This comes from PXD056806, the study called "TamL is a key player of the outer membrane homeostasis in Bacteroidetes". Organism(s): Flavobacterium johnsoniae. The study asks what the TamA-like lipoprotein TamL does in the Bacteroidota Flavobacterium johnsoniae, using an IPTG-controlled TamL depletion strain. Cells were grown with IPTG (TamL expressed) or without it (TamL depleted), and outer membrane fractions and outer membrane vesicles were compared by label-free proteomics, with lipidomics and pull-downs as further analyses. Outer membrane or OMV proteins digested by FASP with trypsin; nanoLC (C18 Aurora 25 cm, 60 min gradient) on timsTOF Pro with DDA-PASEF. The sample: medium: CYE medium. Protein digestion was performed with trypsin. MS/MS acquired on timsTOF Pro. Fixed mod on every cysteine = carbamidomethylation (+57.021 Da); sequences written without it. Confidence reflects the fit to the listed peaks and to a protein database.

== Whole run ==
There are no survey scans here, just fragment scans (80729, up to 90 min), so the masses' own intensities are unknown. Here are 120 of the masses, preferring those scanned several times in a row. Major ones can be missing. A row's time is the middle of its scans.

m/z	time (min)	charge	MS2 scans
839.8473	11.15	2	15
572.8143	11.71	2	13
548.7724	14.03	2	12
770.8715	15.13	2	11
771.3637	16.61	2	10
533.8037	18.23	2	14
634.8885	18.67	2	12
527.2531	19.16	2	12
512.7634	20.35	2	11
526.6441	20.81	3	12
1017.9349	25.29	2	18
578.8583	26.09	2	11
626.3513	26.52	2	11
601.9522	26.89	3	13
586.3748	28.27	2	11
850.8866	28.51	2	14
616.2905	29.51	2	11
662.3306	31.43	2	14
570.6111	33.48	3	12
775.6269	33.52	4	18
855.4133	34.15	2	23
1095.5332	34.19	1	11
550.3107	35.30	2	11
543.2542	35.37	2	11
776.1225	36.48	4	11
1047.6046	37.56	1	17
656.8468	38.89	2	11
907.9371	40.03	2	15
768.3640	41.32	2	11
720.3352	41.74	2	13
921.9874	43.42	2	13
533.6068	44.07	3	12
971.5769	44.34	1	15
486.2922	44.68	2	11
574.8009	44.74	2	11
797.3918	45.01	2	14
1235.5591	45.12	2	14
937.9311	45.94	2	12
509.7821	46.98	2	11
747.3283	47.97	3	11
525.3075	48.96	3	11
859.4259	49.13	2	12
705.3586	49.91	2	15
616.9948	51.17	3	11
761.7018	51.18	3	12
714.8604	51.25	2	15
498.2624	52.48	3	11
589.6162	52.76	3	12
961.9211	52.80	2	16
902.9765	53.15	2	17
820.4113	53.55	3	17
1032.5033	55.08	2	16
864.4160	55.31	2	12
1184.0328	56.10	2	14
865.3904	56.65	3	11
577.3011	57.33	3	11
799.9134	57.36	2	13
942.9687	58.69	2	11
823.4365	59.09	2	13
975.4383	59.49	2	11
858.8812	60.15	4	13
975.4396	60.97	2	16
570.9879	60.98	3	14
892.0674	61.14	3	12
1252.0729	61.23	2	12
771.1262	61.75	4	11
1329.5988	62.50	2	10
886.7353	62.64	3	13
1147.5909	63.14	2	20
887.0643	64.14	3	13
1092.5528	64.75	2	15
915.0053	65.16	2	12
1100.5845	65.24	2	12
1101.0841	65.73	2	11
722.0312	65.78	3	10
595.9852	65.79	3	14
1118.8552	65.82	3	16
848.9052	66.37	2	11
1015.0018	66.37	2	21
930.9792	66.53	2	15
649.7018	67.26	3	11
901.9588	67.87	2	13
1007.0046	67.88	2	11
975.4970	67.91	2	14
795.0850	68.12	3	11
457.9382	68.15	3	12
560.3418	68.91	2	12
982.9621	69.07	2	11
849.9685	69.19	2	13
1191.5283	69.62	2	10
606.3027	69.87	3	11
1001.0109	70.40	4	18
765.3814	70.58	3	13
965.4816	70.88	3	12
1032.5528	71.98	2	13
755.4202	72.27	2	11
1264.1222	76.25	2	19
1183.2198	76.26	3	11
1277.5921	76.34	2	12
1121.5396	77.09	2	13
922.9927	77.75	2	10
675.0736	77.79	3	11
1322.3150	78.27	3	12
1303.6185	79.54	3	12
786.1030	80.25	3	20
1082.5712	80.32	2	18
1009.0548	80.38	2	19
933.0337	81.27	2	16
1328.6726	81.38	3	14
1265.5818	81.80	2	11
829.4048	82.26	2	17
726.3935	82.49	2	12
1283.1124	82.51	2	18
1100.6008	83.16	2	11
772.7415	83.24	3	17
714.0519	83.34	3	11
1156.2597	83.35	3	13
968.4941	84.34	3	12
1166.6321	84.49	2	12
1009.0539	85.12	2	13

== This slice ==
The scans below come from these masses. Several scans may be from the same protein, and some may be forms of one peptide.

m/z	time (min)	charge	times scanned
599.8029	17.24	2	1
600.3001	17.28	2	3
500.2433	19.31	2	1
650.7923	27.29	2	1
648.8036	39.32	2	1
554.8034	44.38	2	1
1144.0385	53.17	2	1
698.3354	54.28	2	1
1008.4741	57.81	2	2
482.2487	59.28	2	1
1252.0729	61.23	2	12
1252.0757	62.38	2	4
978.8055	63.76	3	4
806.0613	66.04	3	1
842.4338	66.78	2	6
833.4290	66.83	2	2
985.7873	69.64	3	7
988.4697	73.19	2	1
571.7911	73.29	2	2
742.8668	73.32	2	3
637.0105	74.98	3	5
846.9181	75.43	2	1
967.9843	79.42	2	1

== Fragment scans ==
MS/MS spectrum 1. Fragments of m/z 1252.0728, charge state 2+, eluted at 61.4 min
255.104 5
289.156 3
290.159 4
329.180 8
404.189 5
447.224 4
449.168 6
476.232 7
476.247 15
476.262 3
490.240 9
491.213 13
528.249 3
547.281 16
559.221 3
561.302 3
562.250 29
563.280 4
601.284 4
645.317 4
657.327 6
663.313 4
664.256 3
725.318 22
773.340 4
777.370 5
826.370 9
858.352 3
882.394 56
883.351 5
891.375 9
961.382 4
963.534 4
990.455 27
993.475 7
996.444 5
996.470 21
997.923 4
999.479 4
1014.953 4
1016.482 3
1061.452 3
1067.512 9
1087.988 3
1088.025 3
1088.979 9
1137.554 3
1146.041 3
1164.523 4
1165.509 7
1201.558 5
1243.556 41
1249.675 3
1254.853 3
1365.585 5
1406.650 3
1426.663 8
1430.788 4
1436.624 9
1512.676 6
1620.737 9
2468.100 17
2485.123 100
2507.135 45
Fragment ions: {"y2 +NR": 289.156, "y3 +N[+0.9840]": 404.189, "y4 +S": 491.213, "y5 +A": 562.250, "y6 +Y": 725.318, "y7 +T": 826.370, "y9 +LG": 996.470, "y10 +A": 1067.512, "y14": 1426.663, "y21++": 1087.988, "y23++ +NI": 1201.558, "b3 +TNI": 329.180, "b4 +F": 476.247, "b5 +A": 547.281, "b8 +DDN": 891.375, "b9 +V": 990.455, "b11 +SS": 1164.523, "b13 +SN": 1365.585, "b14 +A": 1436.624, "b16 +AL": 1620.737, "parent-NH3++": 1243.556, "int. IFAD": 447.224}
Sequence: TNIFADDNVSSSNAALGTYASN[+0.9840]NR [0.65]; or TNIFADDNVSSSNAALGTYASNNR[+0.9840] [0.20]; or TNIFADDNVSSSNAALGTYASNN[+0.9840]R [0.15]
Protein: SusC-like TonB-dependent receptor (Fjoh_0736, A5FLZ8)

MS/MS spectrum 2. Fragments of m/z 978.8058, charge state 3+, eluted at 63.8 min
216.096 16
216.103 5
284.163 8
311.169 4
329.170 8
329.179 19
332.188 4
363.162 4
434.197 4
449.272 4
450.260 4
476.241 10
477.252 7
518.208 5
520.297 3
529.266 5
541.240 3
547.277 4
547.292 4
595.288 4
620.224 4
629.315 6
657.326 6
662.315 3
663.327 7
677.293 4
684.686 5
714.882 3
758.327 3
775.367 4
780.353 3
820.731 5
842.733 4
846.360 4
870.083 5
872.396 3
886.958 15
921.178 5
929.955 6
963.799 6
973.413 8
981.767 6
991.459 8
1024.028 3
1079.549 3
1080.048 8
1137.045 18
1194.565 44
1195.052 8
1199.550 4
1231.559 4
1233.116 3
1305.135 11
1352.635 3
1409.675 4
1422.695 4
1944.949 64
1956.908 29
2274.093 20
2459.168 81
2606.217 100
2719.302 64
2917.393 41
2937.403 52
Fragment ions: {"y10++": 629.315, "y18": 1944.949, "y20++ +NV": 1079.549, "y21++ +D": 1137.045, "y22++ +D": 1194.565, "y23 +A": 2459.168, "y24 +F": 2606.217, "y25 +I": 2719.302, "b2 +TN": 216.096, "b3 +I": 329.179, "b5 +FA": 547.292, "b6 +D": 662.315, "b3-H2O": 311.169, "b9-NH3": 973.413, "y20++ iso1": 1080.048}
Sequence: TNIFADDNVSSSNAALGTYASNNRLYR [0.90]
Protein: SusC-like TonB-dependent receptor (Fjoh_0736, A5FLZ8)

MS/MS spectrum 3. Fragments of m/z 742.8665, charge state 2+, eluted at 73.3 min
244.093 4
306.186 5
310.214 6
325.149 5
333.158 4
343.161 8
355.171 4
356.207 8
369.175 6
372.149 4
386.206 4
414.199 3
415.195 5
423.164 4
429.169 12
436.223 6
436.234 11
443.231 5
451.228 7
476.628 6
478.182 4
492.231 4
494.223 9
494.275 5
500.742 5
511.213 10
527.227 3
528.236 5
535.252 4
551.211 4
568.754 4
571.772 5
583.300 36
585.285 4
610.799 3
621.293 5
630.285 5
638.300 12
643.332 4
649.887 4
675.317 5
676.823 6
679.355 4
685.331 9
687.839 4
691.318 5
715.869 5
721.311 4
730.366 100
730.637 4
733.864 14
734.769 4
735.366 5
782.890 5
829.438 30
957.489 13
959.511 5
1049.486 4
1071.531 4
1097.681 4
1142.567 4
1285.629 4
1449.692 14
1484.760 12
Fragment ions: {"y4": 436.234, "y5 +F": 583.300, "y6 +F": 730.366, "y7 +V": 829.438, "y8 +Q": 957.489, "y9 +N": 1071.531, "y10 +A": 1142.567, "b4": 343.161, "b5 +A": 414.199, "b6 +N": 528.236, "b10": 1049.486, "b4-H2O": 325.149, "b6-NH3": 511.213, "b7-H2O": 638.300, "parent-H2O++": 733.864, "int. ADAN": 372.149, "int. DANQ": 429.169}
Sequence: GVADANQVFFGFGR [0.99]
Protein: SusC-like TonB-dependent receptor (Fjoh_0736, A5FLZ8)

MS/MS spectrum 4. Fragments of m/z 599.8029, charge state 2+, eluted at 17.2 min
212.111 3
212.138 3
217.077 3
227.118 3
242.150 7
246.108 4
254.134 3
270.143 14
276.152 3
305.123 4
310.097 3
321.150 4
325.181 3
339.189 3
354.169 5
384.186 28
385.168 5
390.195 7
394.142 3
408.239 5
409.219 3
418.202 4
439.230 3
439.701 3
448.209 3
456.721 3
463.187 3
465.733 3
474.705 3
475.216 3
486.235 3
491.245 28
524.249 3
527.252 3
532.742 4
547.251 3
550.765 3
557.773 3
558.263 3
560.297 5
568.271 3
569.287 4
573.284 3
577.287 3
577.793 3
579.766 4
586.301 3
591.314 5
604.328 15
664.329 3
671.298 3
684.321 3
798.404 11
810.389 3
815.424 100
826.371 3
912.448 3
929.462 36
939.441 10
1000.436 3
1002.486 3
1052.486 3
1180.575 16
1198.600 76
Fragment ions: {"y2 +EK": 276.152, "y3 +N": 390.195, "y4 +T": 491.245, "y5 +L": 604.328, "y7 +PN": 815.424, "y8 +N": 929.462, "b3 +ST[-18.0106]V": 270.143, "b4 +N": 384.186, "b10": 1052.486, "y7-NH3": 798.404, "y8-NH3": 912.448, "y8-NH3++": 456.721, "a3": 242.150, "parent": 1198.600, "int. NPNL": 439.230}
Sequence: ST[-18.0106]VNPNLTNEK [0.55]; or S[-18.0106]TVNPNLTNEK [0.35]
Protein: SusC-like TonB-dependent receptor (Fjoh_0736, A5FLZ8)

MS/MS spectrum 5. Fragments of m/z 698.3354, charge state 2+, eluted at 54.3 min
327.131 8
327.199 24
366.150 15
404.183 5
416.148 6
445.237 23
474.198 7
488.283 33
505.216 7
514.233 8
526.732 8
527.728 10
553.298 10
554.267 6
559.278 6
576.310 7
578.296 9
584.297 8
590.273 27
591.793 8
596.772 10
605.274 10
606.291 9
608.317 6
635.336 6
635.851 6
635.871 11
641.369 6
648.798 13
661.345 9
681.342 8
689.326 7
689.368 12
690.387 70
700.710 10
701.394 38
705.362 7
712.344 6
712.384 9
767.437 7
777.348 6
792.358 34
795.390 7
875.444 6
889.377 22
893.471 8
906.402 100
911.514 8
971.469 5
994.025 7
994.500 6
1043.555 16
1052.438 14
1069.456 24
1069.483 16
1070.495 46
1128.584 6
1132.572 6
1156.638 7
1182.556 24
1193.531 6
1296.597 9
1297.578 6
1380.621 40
Fragment ions: {"y3 +NDR": 404.183, "y4 +W": 590.273, "y6 +TT": 792.358, "y7 +N": 906.402, "y8 +Y": 1069.483, "y9 +L": 1182.556, "y10 +N": 1296.597, "y10++": 648.798, "b3 +VNL": 327.199, "b6 +YNT": 705.362, "y7-NH3": 889.377, "y8-NH3": 1052.438, "y8-NH3++": 526.732, "parent-H2O++": 689.326}
Sequence: VNLYNTTWNDR [0.99]
Protein: SusC-like TonB-dependent receptor (Fjoh_0736, A5FLZ8)

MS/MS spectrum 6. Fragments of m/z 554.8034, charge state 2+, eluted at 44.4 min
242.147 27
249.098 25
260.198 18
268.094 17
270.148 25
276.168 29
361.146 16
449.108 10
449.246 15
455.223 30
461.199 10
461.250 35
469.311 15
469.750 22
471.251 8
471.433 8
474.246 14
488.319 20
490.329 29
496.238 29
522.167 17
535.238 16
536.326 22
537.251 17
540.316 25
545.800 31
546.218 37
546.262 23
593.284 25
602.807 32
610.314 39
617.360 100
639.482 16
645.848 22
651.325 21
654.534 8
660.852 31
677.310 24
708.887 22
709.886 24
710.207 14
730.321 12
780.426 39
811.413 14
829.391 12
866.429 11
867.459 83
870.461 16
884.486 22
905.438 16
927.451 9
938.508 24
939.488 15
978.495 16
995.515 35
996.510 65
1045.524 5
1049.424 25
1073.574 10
Fragment ions: {"y2 +TR": 276.168, "y4 +VL": 488.319, "y5 +E": 617.360, "y6 +Y": 780.426, "y7 +S": 867.459, "y8++ +A": 469.750, "y9 +G": 995.515, "b3 +LGA": 242.147, "y9-NH3": 978.495, "parent-H2O++": 545.800}
Sequence: LGASYEVLTR [0.99]
Protein: SusC-like TonB-dependent receptor (Fjoh_0736, A5FLZ8)

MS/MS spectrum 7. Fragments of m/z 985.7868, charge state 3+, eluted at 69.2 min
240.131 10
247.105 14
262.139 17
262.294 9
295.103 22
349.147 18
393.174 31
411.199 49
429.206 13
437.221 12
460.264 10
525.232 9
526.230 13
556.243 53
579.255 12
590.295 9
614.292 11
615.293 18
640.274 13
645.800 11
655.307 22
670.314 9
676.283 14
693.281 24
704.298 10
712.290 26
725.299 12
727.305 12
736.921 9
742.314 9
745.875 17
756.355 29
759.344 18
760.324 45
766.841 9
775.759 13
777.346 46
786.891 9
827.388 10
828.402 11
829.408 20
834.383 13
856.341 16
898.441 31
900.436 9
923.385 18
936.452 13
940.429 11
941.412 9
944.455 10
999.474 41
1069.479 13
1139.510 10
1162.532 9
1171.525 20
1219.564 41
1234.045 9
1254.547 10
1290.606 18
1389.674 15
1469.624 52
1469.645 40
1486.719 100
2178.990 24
Fragment ions: {"y2 +DK": 262.139, "y3 +M": 393.174, "y4 +Y": 556.243, "y5 +V": 655.307, "y6 +T": 756.355, "y7 +A": 827.388, "y8 +A": 898.441, "y9 +T": 999.474, "y10 +Y": 1162.532, "y11 +G": 1219.564, "y12 +A": 1290.606, "y12++": 645.800, "y13 +V": 1389.674, "y14 +P": 1486.719, "y18++": 944.455, "y20 +YQ": 2178.990, "y21++ +Y": 1171.525, "b5": 429.206, "b7 +NA": 614.292, "b8 +Y": 777.346, "b9 +Y": 940.429, "b11 +QA": 1139.510, "b12 +D": 1254.547, "b14 +NT": 1469.624, "b5-H2O": 411.199, "b6-H2O": 525.232, "b6-NH3": 526.230, "b8-H2O": 759.344, "b8-NH3": 760.324, "b9-NH3": 923.385, "int. NAY": 349.147}
Sequence: GNASVNAYYQADNTPVAGYTAATVYMDK [0.99]
Protein: SusC-like TonB-dependent receptor (Fjoh_0736, A5FLZ8)

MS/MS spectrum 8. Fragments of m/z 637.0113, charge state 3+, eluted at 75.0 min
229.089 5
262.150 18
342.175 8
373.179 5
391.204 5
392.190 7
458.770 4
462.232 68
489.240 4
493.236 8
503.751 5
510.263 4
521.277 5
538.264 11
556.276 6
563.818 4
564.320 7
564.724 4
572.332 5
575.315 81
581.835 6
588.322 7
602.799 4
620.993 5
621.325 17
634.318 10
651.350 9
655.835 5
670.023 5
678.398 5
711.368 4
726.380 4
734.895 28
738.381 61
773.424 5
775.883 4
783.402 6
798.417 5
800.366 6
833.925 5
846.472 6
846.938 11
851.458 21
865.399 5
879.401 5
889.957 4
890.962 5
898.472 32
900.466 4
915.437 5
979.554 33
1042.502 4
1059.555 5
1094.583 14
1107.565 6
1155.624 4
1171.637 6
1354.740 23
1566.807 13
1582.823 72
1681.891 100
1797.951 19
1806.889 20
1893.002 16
Fragment ions: {"y2 +SR": 262.150, "y4 +AE": 462.232, "y5 +I": 575.315, "y6 +Y": 738.381, "y7 +I": 851.458, "y8 +K": 979.554, "y9 +D": 1094.583, "y10++ +F": 621.325, "y11 +L": 1354.740, "y12++ +N": 734.895, "y13 +N": 1582.823, "y14 +V": 1681.891, "y15++ +N": 898.472, "b10": 1171.637, "y3-H2O": 373.179, "y12-NH3++": 726.380, "y13-NH3++": 783.402, "y15-NH3++": 889.957, "b5-NH3": 538.264, "b6-NH3": 651.350, "b7-NH3": 798.417, "b9-NH3++": 521.277, "int. NNL": 342.175}
Sequence: LNVNNLFDKIYIAESR [0.99]
Protein: SusC-like TonB-dependent receptor (Fjoh_0736, A5FLZ8)

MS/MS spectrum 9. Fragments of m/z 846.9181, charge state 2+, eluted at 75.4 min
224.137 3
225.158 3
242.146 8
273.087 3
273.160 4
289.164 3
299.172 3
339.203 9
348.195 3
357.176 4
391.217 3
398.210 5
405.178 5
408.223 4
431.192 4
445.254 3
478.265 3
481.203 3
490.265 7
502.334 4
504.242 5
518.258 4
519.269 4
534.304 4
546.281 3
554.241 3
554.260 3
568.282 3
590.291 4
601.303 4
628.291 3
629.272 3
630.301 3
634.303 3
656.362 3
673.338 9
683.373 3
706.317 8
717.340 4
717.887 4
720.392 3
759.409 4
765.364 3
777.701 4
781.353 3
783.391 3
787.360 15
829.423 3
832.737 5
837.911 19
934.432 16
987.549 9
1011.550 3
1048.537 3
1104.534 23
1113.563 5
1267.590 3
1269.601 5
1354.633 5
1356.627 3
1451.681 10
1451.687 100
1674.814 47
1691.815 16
Fragment ions: {"y5": 601.303, "y7 +DA": 787.360, "y8 +F": 934.432, "y10 +GL": 1104.534, "y11 +Y": 1267.590, "y11++": 634.303, "y12 +S": 1354.633, "y13 +P": 1451.687, "b2 +QL": 242.146, "b3 +P": 339.203, "b7": 759.409, "y13-H2O++": 717.340, "b2-H2O": 224.137, "b4-H2O": 408.223, "parent-H2O++": 837.911, "int. PSYG": 405.178, "int. PSYGL": 518.258}
Sequence: QLPSYGLFDAGFSYK [0.99]
Protein: SusC-like TonB-dependent receptor (Fjoh_0736, A5FLZ8)

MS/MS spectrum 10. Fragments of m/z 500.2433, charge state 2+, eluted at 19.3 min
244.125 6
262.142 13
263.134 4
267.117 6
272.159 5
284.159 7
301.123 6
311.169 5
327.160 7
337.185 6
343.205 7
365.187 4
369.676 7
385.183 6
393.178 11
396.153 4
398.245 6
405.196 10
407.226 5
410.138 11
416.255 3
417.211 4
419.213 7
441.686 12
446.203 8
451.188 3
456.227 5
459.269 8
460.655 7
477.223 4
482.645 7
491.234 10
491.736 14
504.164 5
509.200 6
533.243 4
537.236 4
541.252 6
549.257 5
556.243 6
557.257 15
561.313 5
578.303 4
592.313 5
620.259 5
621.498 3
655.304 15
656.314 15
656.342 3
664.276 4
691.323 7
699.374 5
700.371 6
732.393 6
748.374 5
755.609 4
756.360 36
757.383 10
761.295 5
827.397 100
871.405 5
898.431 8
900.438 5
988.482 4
Relative to scan 7, the neutral mass is about 1955.87 Da lighter. The peaks in common include scan 7's y2, y3, y4, y5, y6, y7 and y8.
Fragment ions: {"y2 +DK": 262.142, "y3 +M": 393.178, "y4 +Y": 556.243, "y5 +V": 655.304, "y6 +T": 756.360, "y7 +A": 827.397, "y8 +A": 898.431, "b3 +TAA": 244.125, "y6-H2O++": 369.676, "y7-H2O++": 405.196, "parent-H2O++": 491.234, "parent-NH3++": 491.736, "int. ATV": 272.159, "int. YMD": 410.138}
Sequence: TAATVYMDK [0.99]
Protein: SusC-like TonB-dependent receptor (Fjoh_0736, A5FLZ8)

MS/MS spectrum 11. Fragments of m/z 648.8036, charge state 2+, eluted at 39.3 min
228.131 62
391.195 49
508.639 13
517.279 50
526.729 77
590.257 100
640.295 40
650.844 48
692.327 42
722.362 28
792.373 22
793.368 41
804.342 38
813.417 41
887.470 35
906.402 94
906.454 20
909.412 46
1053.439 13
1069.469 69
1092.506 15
Relative to scan 5, this peptide measures about 99.06 Da lighter. Recurring here: scan 5's y6, y7 and y8. Shifted by that mass: scan 5's b3 to 228.131 (b2 here).
Fragment ions: {"y4": 590.257, "y6 +TT": 792.373, "y7 +N": 906.402, "y8 +Y": 1069.469, "b2 +NL": 228.131, "b3 +Y": 391.195, "y8-NH3++": 526.729, "parent-NH3++": 640.295}
Sequence: NLYNTTWNDR [0.75]
Protein: SusC-like TonB-dependent receptor (Fjoh_0736, A5FLZ8), if the peptide is right

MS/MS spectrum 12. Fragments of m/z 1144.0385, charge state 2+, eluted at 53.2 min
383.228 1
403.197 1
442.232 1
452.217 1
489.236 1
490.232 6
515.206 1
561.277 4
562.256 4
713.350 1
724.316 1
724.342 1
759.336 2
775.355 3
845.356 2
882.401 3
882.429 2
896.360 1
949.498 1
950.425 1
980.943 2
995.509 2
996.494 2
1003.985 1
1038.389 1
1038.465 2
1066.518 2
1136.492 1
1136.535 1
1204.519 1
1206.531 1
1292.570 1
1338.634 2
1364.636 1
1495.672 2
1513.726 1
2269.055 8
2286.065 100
Fragment ions: {"y4": 490.232, "y5 +A": 561.277, "y6 +Y": 724.342, "y8 +GT": 882.401, "y9 +L": 995.509, "y10 +A": 1066.518, "y13 +SNA": 1338.634, "y14++ +S": 713.350, "b5": 562.256, "b7 +NV": 775.355, "b13": 1292.570, "y15-NH3": 1495.672, "b8-NH3": 845.356, "b12-NH3": 1204.519}
Sequence: IFADDNVSSSNAALGTYASNNR [0.90]
Protein: SusC-like TonB-dependent receptor (Fjoh_0736, A5FLZ8)

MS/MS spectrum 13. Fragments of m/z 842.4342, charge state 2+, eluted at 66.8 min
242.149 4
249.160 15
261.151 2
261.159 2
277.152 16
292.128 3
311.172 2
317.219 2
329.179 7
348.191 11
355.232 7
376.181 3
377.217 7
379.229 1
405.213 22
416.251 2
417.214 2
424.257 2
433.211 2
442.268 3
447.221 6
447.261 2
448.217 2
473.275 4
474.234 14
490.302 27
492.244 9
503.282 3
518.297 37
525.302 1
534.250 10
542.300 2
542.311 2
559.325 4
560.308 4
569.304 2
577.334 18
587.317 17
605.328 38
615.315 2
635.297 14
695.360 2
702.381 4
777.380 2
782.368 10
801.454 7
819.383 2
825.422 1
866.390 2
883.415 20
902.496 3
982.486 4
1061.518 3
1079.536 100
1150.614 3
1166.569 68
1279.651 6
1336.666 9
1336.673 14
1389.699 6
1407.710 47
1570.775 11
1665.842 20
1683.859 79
Fragment ions: {"y2 +NK": 261.159, "y3 +D": 376.181, "y4 +A": 447.221, "y5 +S": 534.250, "y6 +T": 635.297, "y7 +F": 782.368, "y8 +T": 883.415, "y9 +V": 982.486, "y10 +P": 1079.536, "y11 +S": 1166.569, "y12 +L": 1279.651, "y13 +G": 1336.673, "y14 +A": 1407.710, "y15 +Y": 1570.775, "b2 +LY": 277.152, "b3 +A": 348.191, "b4 +G": 405.213, "b5 +L": 518.297, "b6 +S": 605.328, "b7 +P": 702.381, "b8 +V": 801.454, "b9 +T": 902.496, "b11 +FT": 1150.614, "y8-NH3": 866.390, "y10-H2O": 1061.518, "y14-H2O": 1389.699, "y14-H2O++": 695.360, "y15-NH3++": 777.380, "b6-H2O": 587.317, "a2": 249.160, "a4": 377.217, "a5": 490.302, "a6": 577.334, "parent": 1683.859, "int. AGL": 242.149, "int. YAG": 292.128, "int. AGLS": 329.179}
Sequence: LYAGLSPVTFTSADNK [0.99]
Protein: SusC-like TonB-dependent receptor (Fjoh_0736, A5FLZ8)

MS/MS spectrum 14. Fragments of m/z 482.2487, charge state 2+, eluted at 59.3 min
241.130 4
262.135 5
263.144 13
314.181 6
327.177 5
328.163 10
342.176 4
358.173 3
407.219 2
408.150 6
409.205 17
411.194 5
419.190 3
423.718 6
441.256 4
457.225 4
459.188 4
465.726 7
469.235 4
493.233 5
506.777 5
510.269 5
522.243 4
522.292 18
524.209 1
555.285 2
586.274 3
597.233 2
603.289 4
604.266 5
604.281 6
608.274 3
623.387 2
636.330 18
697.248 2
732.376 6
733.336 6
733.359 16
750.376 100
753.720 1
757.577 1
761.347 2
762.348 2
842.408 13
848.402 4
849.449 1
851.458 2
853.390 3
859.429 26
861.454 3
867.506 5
Fragment ions: {"y2 +DK": 262.135, "y3 +F": 409.205, "y4 +L": 522.292, "y5 +N": 636.330, "y6 +N": 750.376, "y7 +V": 849.449, "b3 +NVN": 328.163, "b5 +NL": 555.285, "y6-H2O": 732.376, "y6-NH3": 733.359, "int. NNL": 342.176}
Sequence: NVNNLFDK [0.99]
Protein: SusC-like TonB-dependent receptor (Fjoh_0736, A5FLZ8)

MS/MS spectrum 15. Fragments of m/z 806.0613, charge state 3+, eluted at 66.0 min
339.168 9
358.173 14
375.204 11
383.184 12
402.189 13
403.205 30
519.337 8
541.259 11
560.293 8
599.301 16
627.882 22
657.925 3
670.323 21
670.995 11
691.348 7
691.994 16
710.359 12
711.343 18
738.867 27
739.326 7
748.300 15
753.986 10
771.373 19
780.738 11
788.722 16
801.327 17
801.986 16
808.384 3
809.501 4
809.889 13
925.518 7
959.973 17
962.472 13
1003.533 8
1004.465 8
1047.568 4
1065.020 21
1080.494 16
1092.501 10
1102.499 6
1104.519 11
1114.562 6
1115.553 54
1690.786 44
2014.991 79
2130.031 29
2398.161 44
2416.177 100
Fragment ions: {"y5": 599.301, "y6 +A": 670.323, "y10": 1104.519, "y15": 1690.786, "y18 +PNL": 2014.991, "y19++ +N": 1065.020, "y20++ +V": 1114.562, "parent": 2416.177, "int. PNLTN[+0.9840]": 541.259}
Sequence: STVNPNLTN[+0.9840]EKITGFEAGYGFR [0.35]; or STVNPN[+0.9840]LTNEKITGFEAGYGFR [0.20]; or STVN[+0.9840]PNLTNEKITGFEAGYGFR [0.15]
Protein: SusC-like TonB-dependent receptor (Fjoh_0736, A5FLZ8), if the peptide is right

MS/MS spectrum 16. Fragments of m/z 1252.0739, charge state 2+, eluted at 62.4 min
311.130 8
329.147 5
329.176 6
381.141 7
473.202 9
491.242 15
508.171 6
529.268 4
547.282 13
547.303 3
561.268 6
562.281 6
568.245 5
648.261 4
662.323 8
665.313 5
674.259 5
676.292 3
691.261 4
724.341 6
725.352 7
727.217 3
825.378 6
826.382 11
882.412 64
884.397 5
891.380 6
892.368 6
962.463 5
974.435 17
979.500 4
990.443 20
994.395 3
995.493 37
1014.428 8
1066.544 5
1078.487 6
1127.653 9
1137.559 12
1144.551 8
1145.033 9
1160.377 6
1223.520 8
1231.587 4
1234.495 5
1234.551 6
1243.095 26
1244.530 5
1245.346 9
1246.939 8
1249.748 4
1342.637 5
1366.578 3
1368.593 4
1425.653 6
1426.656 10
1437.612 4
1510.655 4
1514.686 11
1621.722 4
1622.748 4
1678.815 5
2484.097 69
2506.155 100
Compared with scan 12, the neutral mass is about 216.07 Da heavier. Shared peaks include that scan's y5, y6, y8 and y9.
Fragment ions: {"y5": 561.268, "y6 +Y": 724.341, "y7 +T": 825.378, "y8 +G": 882.412, "y9 +L": 995.493, "y10 +A": 1066.544, "y11 +A": 1137.559, "y14 +SSN[+0.9840]": 1426.656, "b3 +TNI": 329.176, "b5 +FA": 547.282, "b6 +D": 662.323, "b8 +DN": 891.380, "b9 +V": 990.443, "b13": 1366.578, "b14 +A": 1437.612, "b16 +AL": 1621.722, "y4-NH3": 473.202, "b5-H2O": 529.268, "int. DNV": 329.147}
Sequence: TNIFADDNVSSSN[+0.9840]AALGTYASNNR [0.95]
Protein: SusC-like TonB-dependent receptor (Fjoh_0736, A5FLZ8)

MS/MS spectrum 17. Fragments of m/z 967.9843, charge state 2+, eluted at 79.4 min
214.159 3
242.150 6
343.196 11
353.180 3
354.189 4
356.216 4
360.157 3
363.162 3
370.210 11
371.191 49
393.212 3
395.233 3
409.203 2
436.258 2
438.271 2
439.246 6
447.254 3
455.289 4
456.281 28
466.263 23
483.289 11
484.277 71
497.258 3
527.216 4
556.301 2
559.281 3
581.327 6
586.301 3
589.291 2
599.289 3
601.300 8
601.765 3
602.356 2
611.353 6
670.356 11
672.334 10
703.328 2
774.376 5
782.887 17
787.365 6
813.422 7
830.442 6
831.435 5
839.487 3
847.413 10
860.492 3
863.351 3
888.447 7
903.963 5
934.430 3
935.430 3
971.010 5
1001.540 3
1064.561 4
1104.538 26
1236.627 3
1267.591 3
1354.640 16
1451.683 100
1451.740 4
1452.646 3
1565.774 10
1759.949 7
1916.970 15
Fragment ions: {"y5": 601.300, "y6 +A": 672.334, "y7 +D": 787.365, "y8 +F": 934.430, "y10 +GL": 1104.538, "y11 +Y": 1267.591, "y12 +S": 1354.640, "y13 +P": 1451.683, "y14++ +L": 782.887, "y15++ +E": 847.413, "y16++ +L": 903.963, "b3 +GAL": 242.150, "b4 +E": 371.191, "b5 +L": 484.277, "b6 +P": 581.327, "b8 +SY": 831.435, "b9 +G": 888.447, "b10 +L": 1001.540, "y14-NH3++": 774.376, "b4-H2O": 353.180, "b5-H2O": 466.263, "b8-H2O": 813.422, "a3": 214.159, "a4": 343.196, "a5": 456.281, "int. LEL": 356.216, "y8 iso1": 935.430}
Sequence: GALELPSYGLFDAGFSYK [0.99]
Protein: SusC-like TonB-dependent receptor (Fjoh_0736, A5FLZ8) (or a close relative)

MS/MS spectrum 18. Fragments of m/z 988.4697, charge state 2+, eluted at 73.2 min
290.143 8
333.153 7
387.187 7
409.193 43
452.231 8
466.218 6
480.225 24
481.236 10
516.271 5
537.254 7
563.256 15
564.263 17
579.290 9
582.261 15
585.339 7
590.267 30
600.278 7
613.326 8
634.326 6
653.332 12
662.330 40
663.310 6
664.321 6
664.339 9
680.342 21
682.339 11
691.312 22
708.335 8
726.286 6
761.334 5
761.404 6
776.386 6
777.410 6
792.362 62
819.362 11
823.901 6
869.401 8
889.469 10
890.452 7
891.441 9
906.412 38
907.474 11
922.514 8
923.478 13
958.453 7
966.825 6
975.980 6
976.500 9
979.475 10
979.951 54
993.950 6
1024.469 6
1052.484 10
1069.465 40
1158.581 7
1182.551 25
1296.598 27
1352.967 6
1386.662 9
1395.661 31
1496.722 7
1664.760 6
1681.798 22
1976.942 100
Relative to scan 5, this peptide measures about 580.27 Da heavier. Shared peaks include that scan's y4, y6, y7, y8, y9 and y10. Moved by the same mass: scan 5's b3 to 907.474 (b8 here).
Fragment ions: {"y2 +DR": 290.143, "y4 +WN": 590.267, "y5 +T": 691.312, "y6 +T": 792.362, "y7 +N": 906.412, "y8 +Y": 1069.465, "y9 +L": 1182.551, "y10 +N": 1296.598, "y11 +V": 1395.661, "y12 +T": 1496.722, "y14 +NA": 1681.798, "b3 +FFN": 409.193, "b4 +A": 480.225, "b6 +TV": 680.342, "b8 +NL": 907.474, "b12": 1386.662, "y14-NH3": 1664.760, "b5-H2O": 563.256, "b6-H2O": 662.330, "b6-NH3": 663.310, "b7-H2O": 776.386, "b8-H2O": 889.469, "b8-NH3": 890.452, "a4": 452.231, "parent-H2O++": 979.475, "parent-NH3++": 979.951, "int. FNA": 333.153}
Sequence: FFNATVNLYNTTWNDR [0.99]
Protein: SusC-like TonB-dependent receptor (Fjoh_0736, A5FLZ8)

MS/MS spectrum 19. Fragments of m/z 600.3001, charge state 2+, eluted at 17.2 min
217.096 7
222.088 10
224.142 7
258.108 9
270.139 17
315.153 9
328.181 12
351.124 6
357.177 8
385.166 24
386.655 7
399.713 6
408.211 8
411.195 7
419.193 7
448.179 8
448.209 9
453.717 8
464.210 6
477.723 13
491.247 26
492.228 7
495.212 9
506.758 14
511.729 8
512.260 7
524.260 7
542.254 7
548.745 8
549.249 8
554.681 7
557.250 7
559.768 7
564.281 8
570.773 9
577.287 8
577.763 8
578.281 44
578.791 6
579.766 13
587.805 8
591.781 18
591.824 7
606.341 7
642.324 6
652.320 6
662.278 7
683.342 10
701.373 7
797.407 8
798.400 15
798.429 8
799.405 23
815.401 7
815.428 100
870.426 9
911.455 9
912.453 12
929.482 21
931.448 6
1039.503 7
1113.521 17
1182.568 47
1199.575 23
Fragment ions: {"y4": 491.247, "y7 +PNL": 815.428, "y7++": 408.211, "y8 +N[-17.0265]": 912.453, "b4": 385.166, "y7-H2O": 797.407, "y7-NH3": 798.400, "y8-NH3++": 448.209, "b5-H2O": 464.210, "a4": 357.177, "parent-NH3++": 591.781}
Sequence: STVN[-17.0265]PNLTNEK [0.30]
Protein: SusC-like TonB-dependent receptor (Fjoh_0736, A5FLZ8), if the peptide is right

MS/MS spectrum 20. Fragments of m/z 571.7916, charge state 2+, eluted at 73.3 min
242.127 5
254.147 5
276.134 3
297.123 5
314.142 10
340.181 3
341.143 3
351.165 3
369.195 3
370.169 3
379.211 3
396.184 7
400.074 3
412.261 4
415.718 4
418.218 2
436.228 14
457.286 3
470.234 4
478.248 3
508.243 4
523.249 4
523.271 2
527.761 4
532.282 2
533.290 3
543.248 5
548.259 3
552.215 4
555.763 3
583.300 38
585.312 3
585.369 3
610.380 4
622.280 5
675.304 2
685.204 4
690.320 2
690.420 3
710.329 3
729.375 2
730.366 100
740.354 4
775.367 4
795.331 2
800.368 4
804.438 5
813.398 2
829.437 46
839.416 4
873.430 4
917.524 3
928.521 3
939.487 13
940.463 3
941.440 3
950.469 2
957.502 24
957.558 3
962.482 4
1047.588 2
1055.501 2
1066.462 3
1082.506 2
Compared with scan 3, the neutral mass is about 342.15 Da lighter. Recurring here: scan 3's y4, y5, y6, y7 and y8.
Fragment ions: {"y3 +FGR": 379.211, "y4 +G": 436.228, "y5 +F": 583.300, "y6 +F": 730.366, "y7 +V": 829.437, "y8 +Q": 957.502, "b3 +ANQ": 314.142, "y4-H2O": 418.218, "y8-NH3": 940.463, "y9-NH3++": 527.761, "b3-NH3": 297.123, "b4-NH3": 396.184, "b5-NH3": 543.248, "b6-NH3": 690.320, "b9-H2O": 950.469}
Sequence: ANQVFFGFGR [0.99]
Protein: SusC-like TonB-dependent receptor (Fjoh_0736, A5FLZ8)

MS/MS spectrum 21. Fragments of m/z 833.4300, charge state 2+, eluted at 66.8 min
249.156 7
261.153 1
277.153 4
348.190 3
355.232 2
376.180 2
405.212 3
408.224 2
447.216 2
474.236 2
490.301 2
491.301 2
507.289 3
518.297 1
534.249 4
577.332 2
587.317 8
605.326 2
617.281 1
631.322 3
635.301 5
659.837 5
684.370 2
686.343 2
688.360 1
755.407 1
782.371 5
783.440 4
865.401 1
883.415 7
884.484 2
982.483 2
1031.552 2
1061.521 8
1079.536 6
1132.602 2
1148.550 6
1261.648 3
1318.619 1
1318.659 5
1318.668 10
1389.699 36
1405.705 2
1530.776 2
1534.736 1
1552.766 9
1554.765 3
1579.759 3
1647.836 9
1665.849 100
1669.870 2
Compared with scan 13, the neutral mass is about 18.01 Da lighter. Recurring here: that scan's y3, y4, y5, y6, y7, y8, y9 and y10. Moved by the same mass: scan 13's b6 to 587.317, b7 to 684.370, b8 to 783.440, b9 to 884.484, b11 to 1132.602.
Fragment ions: {"y2 +NK": 261.153, "y3 +D": 376.180, "y4 +A": 447.216, "y5 +S": 534.249, "y6 +T": 635.301, "y7 +F": 782.371, "y8 +T": 883.415, "y9 +V": 982.483, "y10 +P": 1079.536, "y11 +S[-18.0106]": 1148.550, "y12 +L": 1261.648, "y12++": 631.322, "y13 +G": 1318.668, "y13++": 659.837, "y14 +A": 1389.699, "y15 +Y": 1552.766, "b2 +LY": 277.153, "b3 +A": 348.190, "b4 +G": 405.212, "b5 +L": 518.297, "b6 +S[-18.0106]": 587.317, "b7 +P": 684.370, "b8 +V": 783.440, "b9 +T": 884.484, "b10 +F": 1031.552, "b11 +T": 1132.602, "b14 +SAD": 1405.705, "y6-H2O": 617.281, "y8-H2O": 865.401, "y10-H2O": 1061.521, "y14-H2O++": 686.343, "y15-H2O": 1534.736, "a2": 249.156, "a5": 490.301, "parent": 1665.849}
Sequence: LYAGLS[-18.0106]PVTFTSADNK [0.85]
Protein: SusC-like TonB-dependent receptor (Fjoh_0736, A5FLZ8)

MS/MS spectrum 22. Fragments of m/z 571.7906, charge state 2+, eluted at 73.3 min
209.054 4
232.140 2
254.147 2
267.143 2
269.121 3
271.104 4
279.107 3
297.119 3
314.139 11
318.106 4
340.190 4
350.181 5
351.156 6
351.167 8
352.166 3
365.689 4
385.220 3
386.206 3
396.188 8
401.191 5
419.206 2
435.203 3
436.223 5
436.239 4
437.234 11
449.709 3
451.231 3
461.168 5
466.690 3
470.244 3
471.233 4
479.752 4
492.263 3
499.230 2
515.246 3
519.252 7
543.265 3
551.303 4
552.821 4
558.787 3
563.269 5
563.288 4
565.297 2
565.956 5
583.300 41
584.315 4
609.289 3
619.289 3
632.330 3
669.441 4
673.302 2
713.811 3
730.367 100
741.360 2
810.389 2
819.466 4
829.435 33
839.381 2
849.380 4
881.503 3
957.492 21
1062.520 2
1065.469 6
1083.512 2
The same precursor as scan 20 and at about the same time. Recurring here: scan 20's y5, y6, y7 and y8.
Fragment ions: {"y2 +GR": 232.140, "y5 +FGF": 583.300, "y6 +F": 730.367, "y6++": 365.689, "y7 +V": 829.435, "y8 +Q": 957.492, "y4-NH3": 419.206, "b3-NH3": 297.119, "b4-NH3": 396.188, "int. FFG": 352.166, "int. VFFG": 451.231, "int. FFGF": 499.230}
Sequence: ANQVFFGFGR [0.99]
Protein: SusC-like TonB-dependent receptor (Fjoh_0736, A5FLZ8)

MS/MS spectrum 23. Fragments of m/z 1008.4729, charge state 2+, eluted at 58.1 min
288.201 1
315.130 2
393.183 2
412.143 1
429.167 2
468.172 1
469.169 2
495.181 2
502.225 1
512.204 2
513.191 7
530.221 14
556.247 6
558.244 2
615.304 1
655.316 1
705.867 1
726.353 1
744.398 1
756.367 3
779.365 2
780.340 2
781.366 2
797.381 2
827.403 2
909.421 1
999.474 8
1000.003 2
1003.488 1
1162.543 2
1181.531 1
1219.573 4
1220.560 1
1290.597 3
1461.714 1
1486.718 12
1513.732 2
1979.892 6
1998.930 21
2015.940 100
Compared with scan 7, this peptide measures about 939.41 Da lighter. Shared peaks include scan 7's y5, y6, y7, y9, y10, y11, y12 and y14. Shifted by that mass: scan 7's b12 to 315.130 (b3 here), b14 to 530.221 (b5 here).
Fragment ions: {"y3 +MDK": 393.183, "y4 +Y": 556.247, "y5 +V": 655.316, "y6 +T": 756.367, "y7 +A": 827.403, "y9 +TA": 999.474, "y10 +Y": 1162.543, "y11 +G": 1219.573, "y12 +A": 1290.597, "y14 +PV": 1486.718, "b3 +QAD": 315.130, "b4 +N": 429.167, "b5 +T": 530.221, "b7 +PV": 726.353, "b8 +A": 797.381, "b4-NH3": 412.143, "b5-H2O": 512.204, "b5-NH3": 513.191, "b8-H2O": 779.365, "b8-NH3": 780.340, "a5": 502.225, "parent": 2015.940}
Sequence: QADNTPVAGYTAATVYMDK [0.99]
Protein: SusC-like TonB-dependent receptor (Fjoh_0736, A5FLZ8)

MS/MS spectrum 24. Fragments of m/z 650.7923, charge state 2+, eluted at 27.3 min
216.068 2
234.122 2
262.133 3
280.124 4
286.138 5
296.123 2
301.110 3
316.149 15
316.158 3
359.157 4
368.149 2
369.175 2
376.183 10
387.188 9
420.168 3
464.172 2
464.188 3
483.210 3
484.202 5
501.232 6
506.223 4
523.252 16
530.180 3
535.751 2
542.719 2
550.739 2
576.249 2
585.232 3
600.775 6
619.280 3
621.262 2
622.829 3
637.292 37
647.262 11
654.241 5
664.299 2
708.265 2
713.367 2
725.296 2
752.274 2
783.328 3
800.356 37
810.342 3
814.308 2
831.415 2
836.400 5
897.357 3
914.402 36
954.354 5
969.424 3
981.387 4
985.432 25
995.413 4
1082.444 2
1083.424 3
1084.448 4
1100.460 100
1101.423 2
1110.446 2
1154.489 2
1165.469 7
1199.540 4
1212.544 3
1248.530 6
Fragment ions: {"y3 +NDK": 376.183, "y4 +F": 523.252, "y5 +N": 637.292, "y6 +Y": 800.356, "y7 +N": 914.402, "y8 +A": 985.432, "y9 +D": 1100.460, "y9++": 550.739, "y10 +V": 1199.540, "b3 +TVD": 316.149, "b4 +A": 387.188, "b5 +N": 501.232, "b6 +Y": 664.299, "b10": 1154.489, "y3-NH3": 359.157, "y4-NH3": 506.223, "y5-H2O": 619.280, "y6-NH3": 783.328, "y7-NH3": 897.357, "y9-H2O": 1082.444, "y9-NH3": 1083.424, "b4-H2O": 369.175, "b5-H2O": 483.210, "b5-NH3": 484.202, "b6-NH3": 647.262, "int. VDA": 286.138}
Sequence: TVDANYNFNDK [0.99]
Protein: SusC-like TonB-dependent receptor (Fjoh_0736, A5FLZ8)

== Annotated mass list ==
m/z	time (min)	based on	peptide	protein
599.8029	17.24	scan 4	ST[-18.0106]VNPNLTNEK (site uncertain)	SusC-like TonB-dependent receptor (A5FLZ8)
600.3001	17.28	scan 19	STVN[-17.0265]PNLTNEK (only a guess)	SusC-like TonB-dependent receptor (A5FLZ8), if the peptide is right
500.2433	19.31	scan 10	TAATVYMDK	SusC-like TonB-dependent receptor (A5FLZ8)
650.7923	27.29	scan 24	TVDANYNFNDK	SusC-like TonB-dependent receptor (A5FLZ8)
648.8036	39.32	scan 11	NLYNTTWNDR (uncertain)	SusC-like TonB-dependent receptor (A5FLZ8), if the peptide is right
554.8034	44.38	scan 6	LGASYEVLTR	SusC-like TonB-dependent receptor (A5FLZ8)
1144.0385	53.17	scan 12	IFADDNVSSSNAALGTYASNNR	SusC-like TonB-dependent receptor (A5FLZ8)
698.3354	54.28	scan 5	VNLYNTTWNDR	SusC-like TonB-dependent receptor (A5FLZ8)
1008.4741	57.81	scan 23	QADNTPVAGYTAATVYMDK	SusC-like TonB-dependent receptor (A5FLZ8)
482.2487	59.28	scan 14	NVNNLFDK	SusC-like TonB-dependent receptor (A5FLZ8)
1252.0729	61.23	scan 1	TNIFADDNVSSSNAALGTYASN[+0.9840]NR (site uncertain)	SusC-like TonB-dependent receptor (A5FLZ8)
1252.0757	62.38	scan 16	TNIFADDNVSSSN[+0.9840]AALGTYASNNR	SusC-like TonB-dependent receptor (A5FLZ8)
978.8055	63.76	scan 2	TNIFADDNVSSSNAALGTYASNNRLYR	SusC-like TonB-dependent receptor (A5FLZ8)
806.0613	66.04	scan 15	STVNPNLTN[+0.9840]EKITGFEAGYGFR (only a guess)	SusC-like TonB-dependent receptor (A5FLZ8), if the peptide is right
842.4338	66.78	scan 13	LYAGLSPVTFTSADNK	SusC-like TonB-dependent receptor (A5FLZ8)
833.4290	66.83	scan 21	LYAGLS[-18.0106]PVTFTSADNK	SusC-like TonB-dependent receptor (A5FLZ8)
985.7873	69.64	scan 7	GNASVNAYYQADNTPVAGYTAATVYMDK	SusC-like TonB-dependent receptor (A5FLZ8)
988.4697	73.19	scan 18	FFNATVNLYNTTWNDR	SusC-like TonB-dependent receptor (A5FLZ8)
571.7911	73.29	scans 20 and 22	ANQVFFGFGR	SusC-like TonB-dependent receptor (A5FLZ8)
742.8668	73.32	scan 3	GVADANQVFFGFGR	SusC-like TonB-dependent receptor (A5FLZ8)
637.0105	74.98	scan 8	LNVNNLFDKIYIAESR	SusC-like TonB-dependent receptor (A5FLZ8)
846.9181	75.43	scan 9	QLPSYGLFDAGFSYK	SusC-like TonB-dependent receptor (A5FLZ8)
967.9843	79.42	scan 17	GALELPSYGLFDAGFSYK	SusC-like TonB-dependent receptor (A5FLZ8) (or a close relative)

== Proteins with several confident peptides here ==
- Scans 1, 2, 3, 4, 5, 6, 7, 8, 9, 10, 12, 13, 14, 16, 17, 18, 20, 21, 22, 23 and 24: 18 peptides of SusC-like TonB-dependent receptor (Fjoh_0736, A5FLZ8). These scans cover residues 668-678, 692-707, 766-793, 806-815, 817-861 and 876-932 of its 942 residues. 1 of the peptides could also come from a close relative. Scans 11, 15 and 19 may belong here too.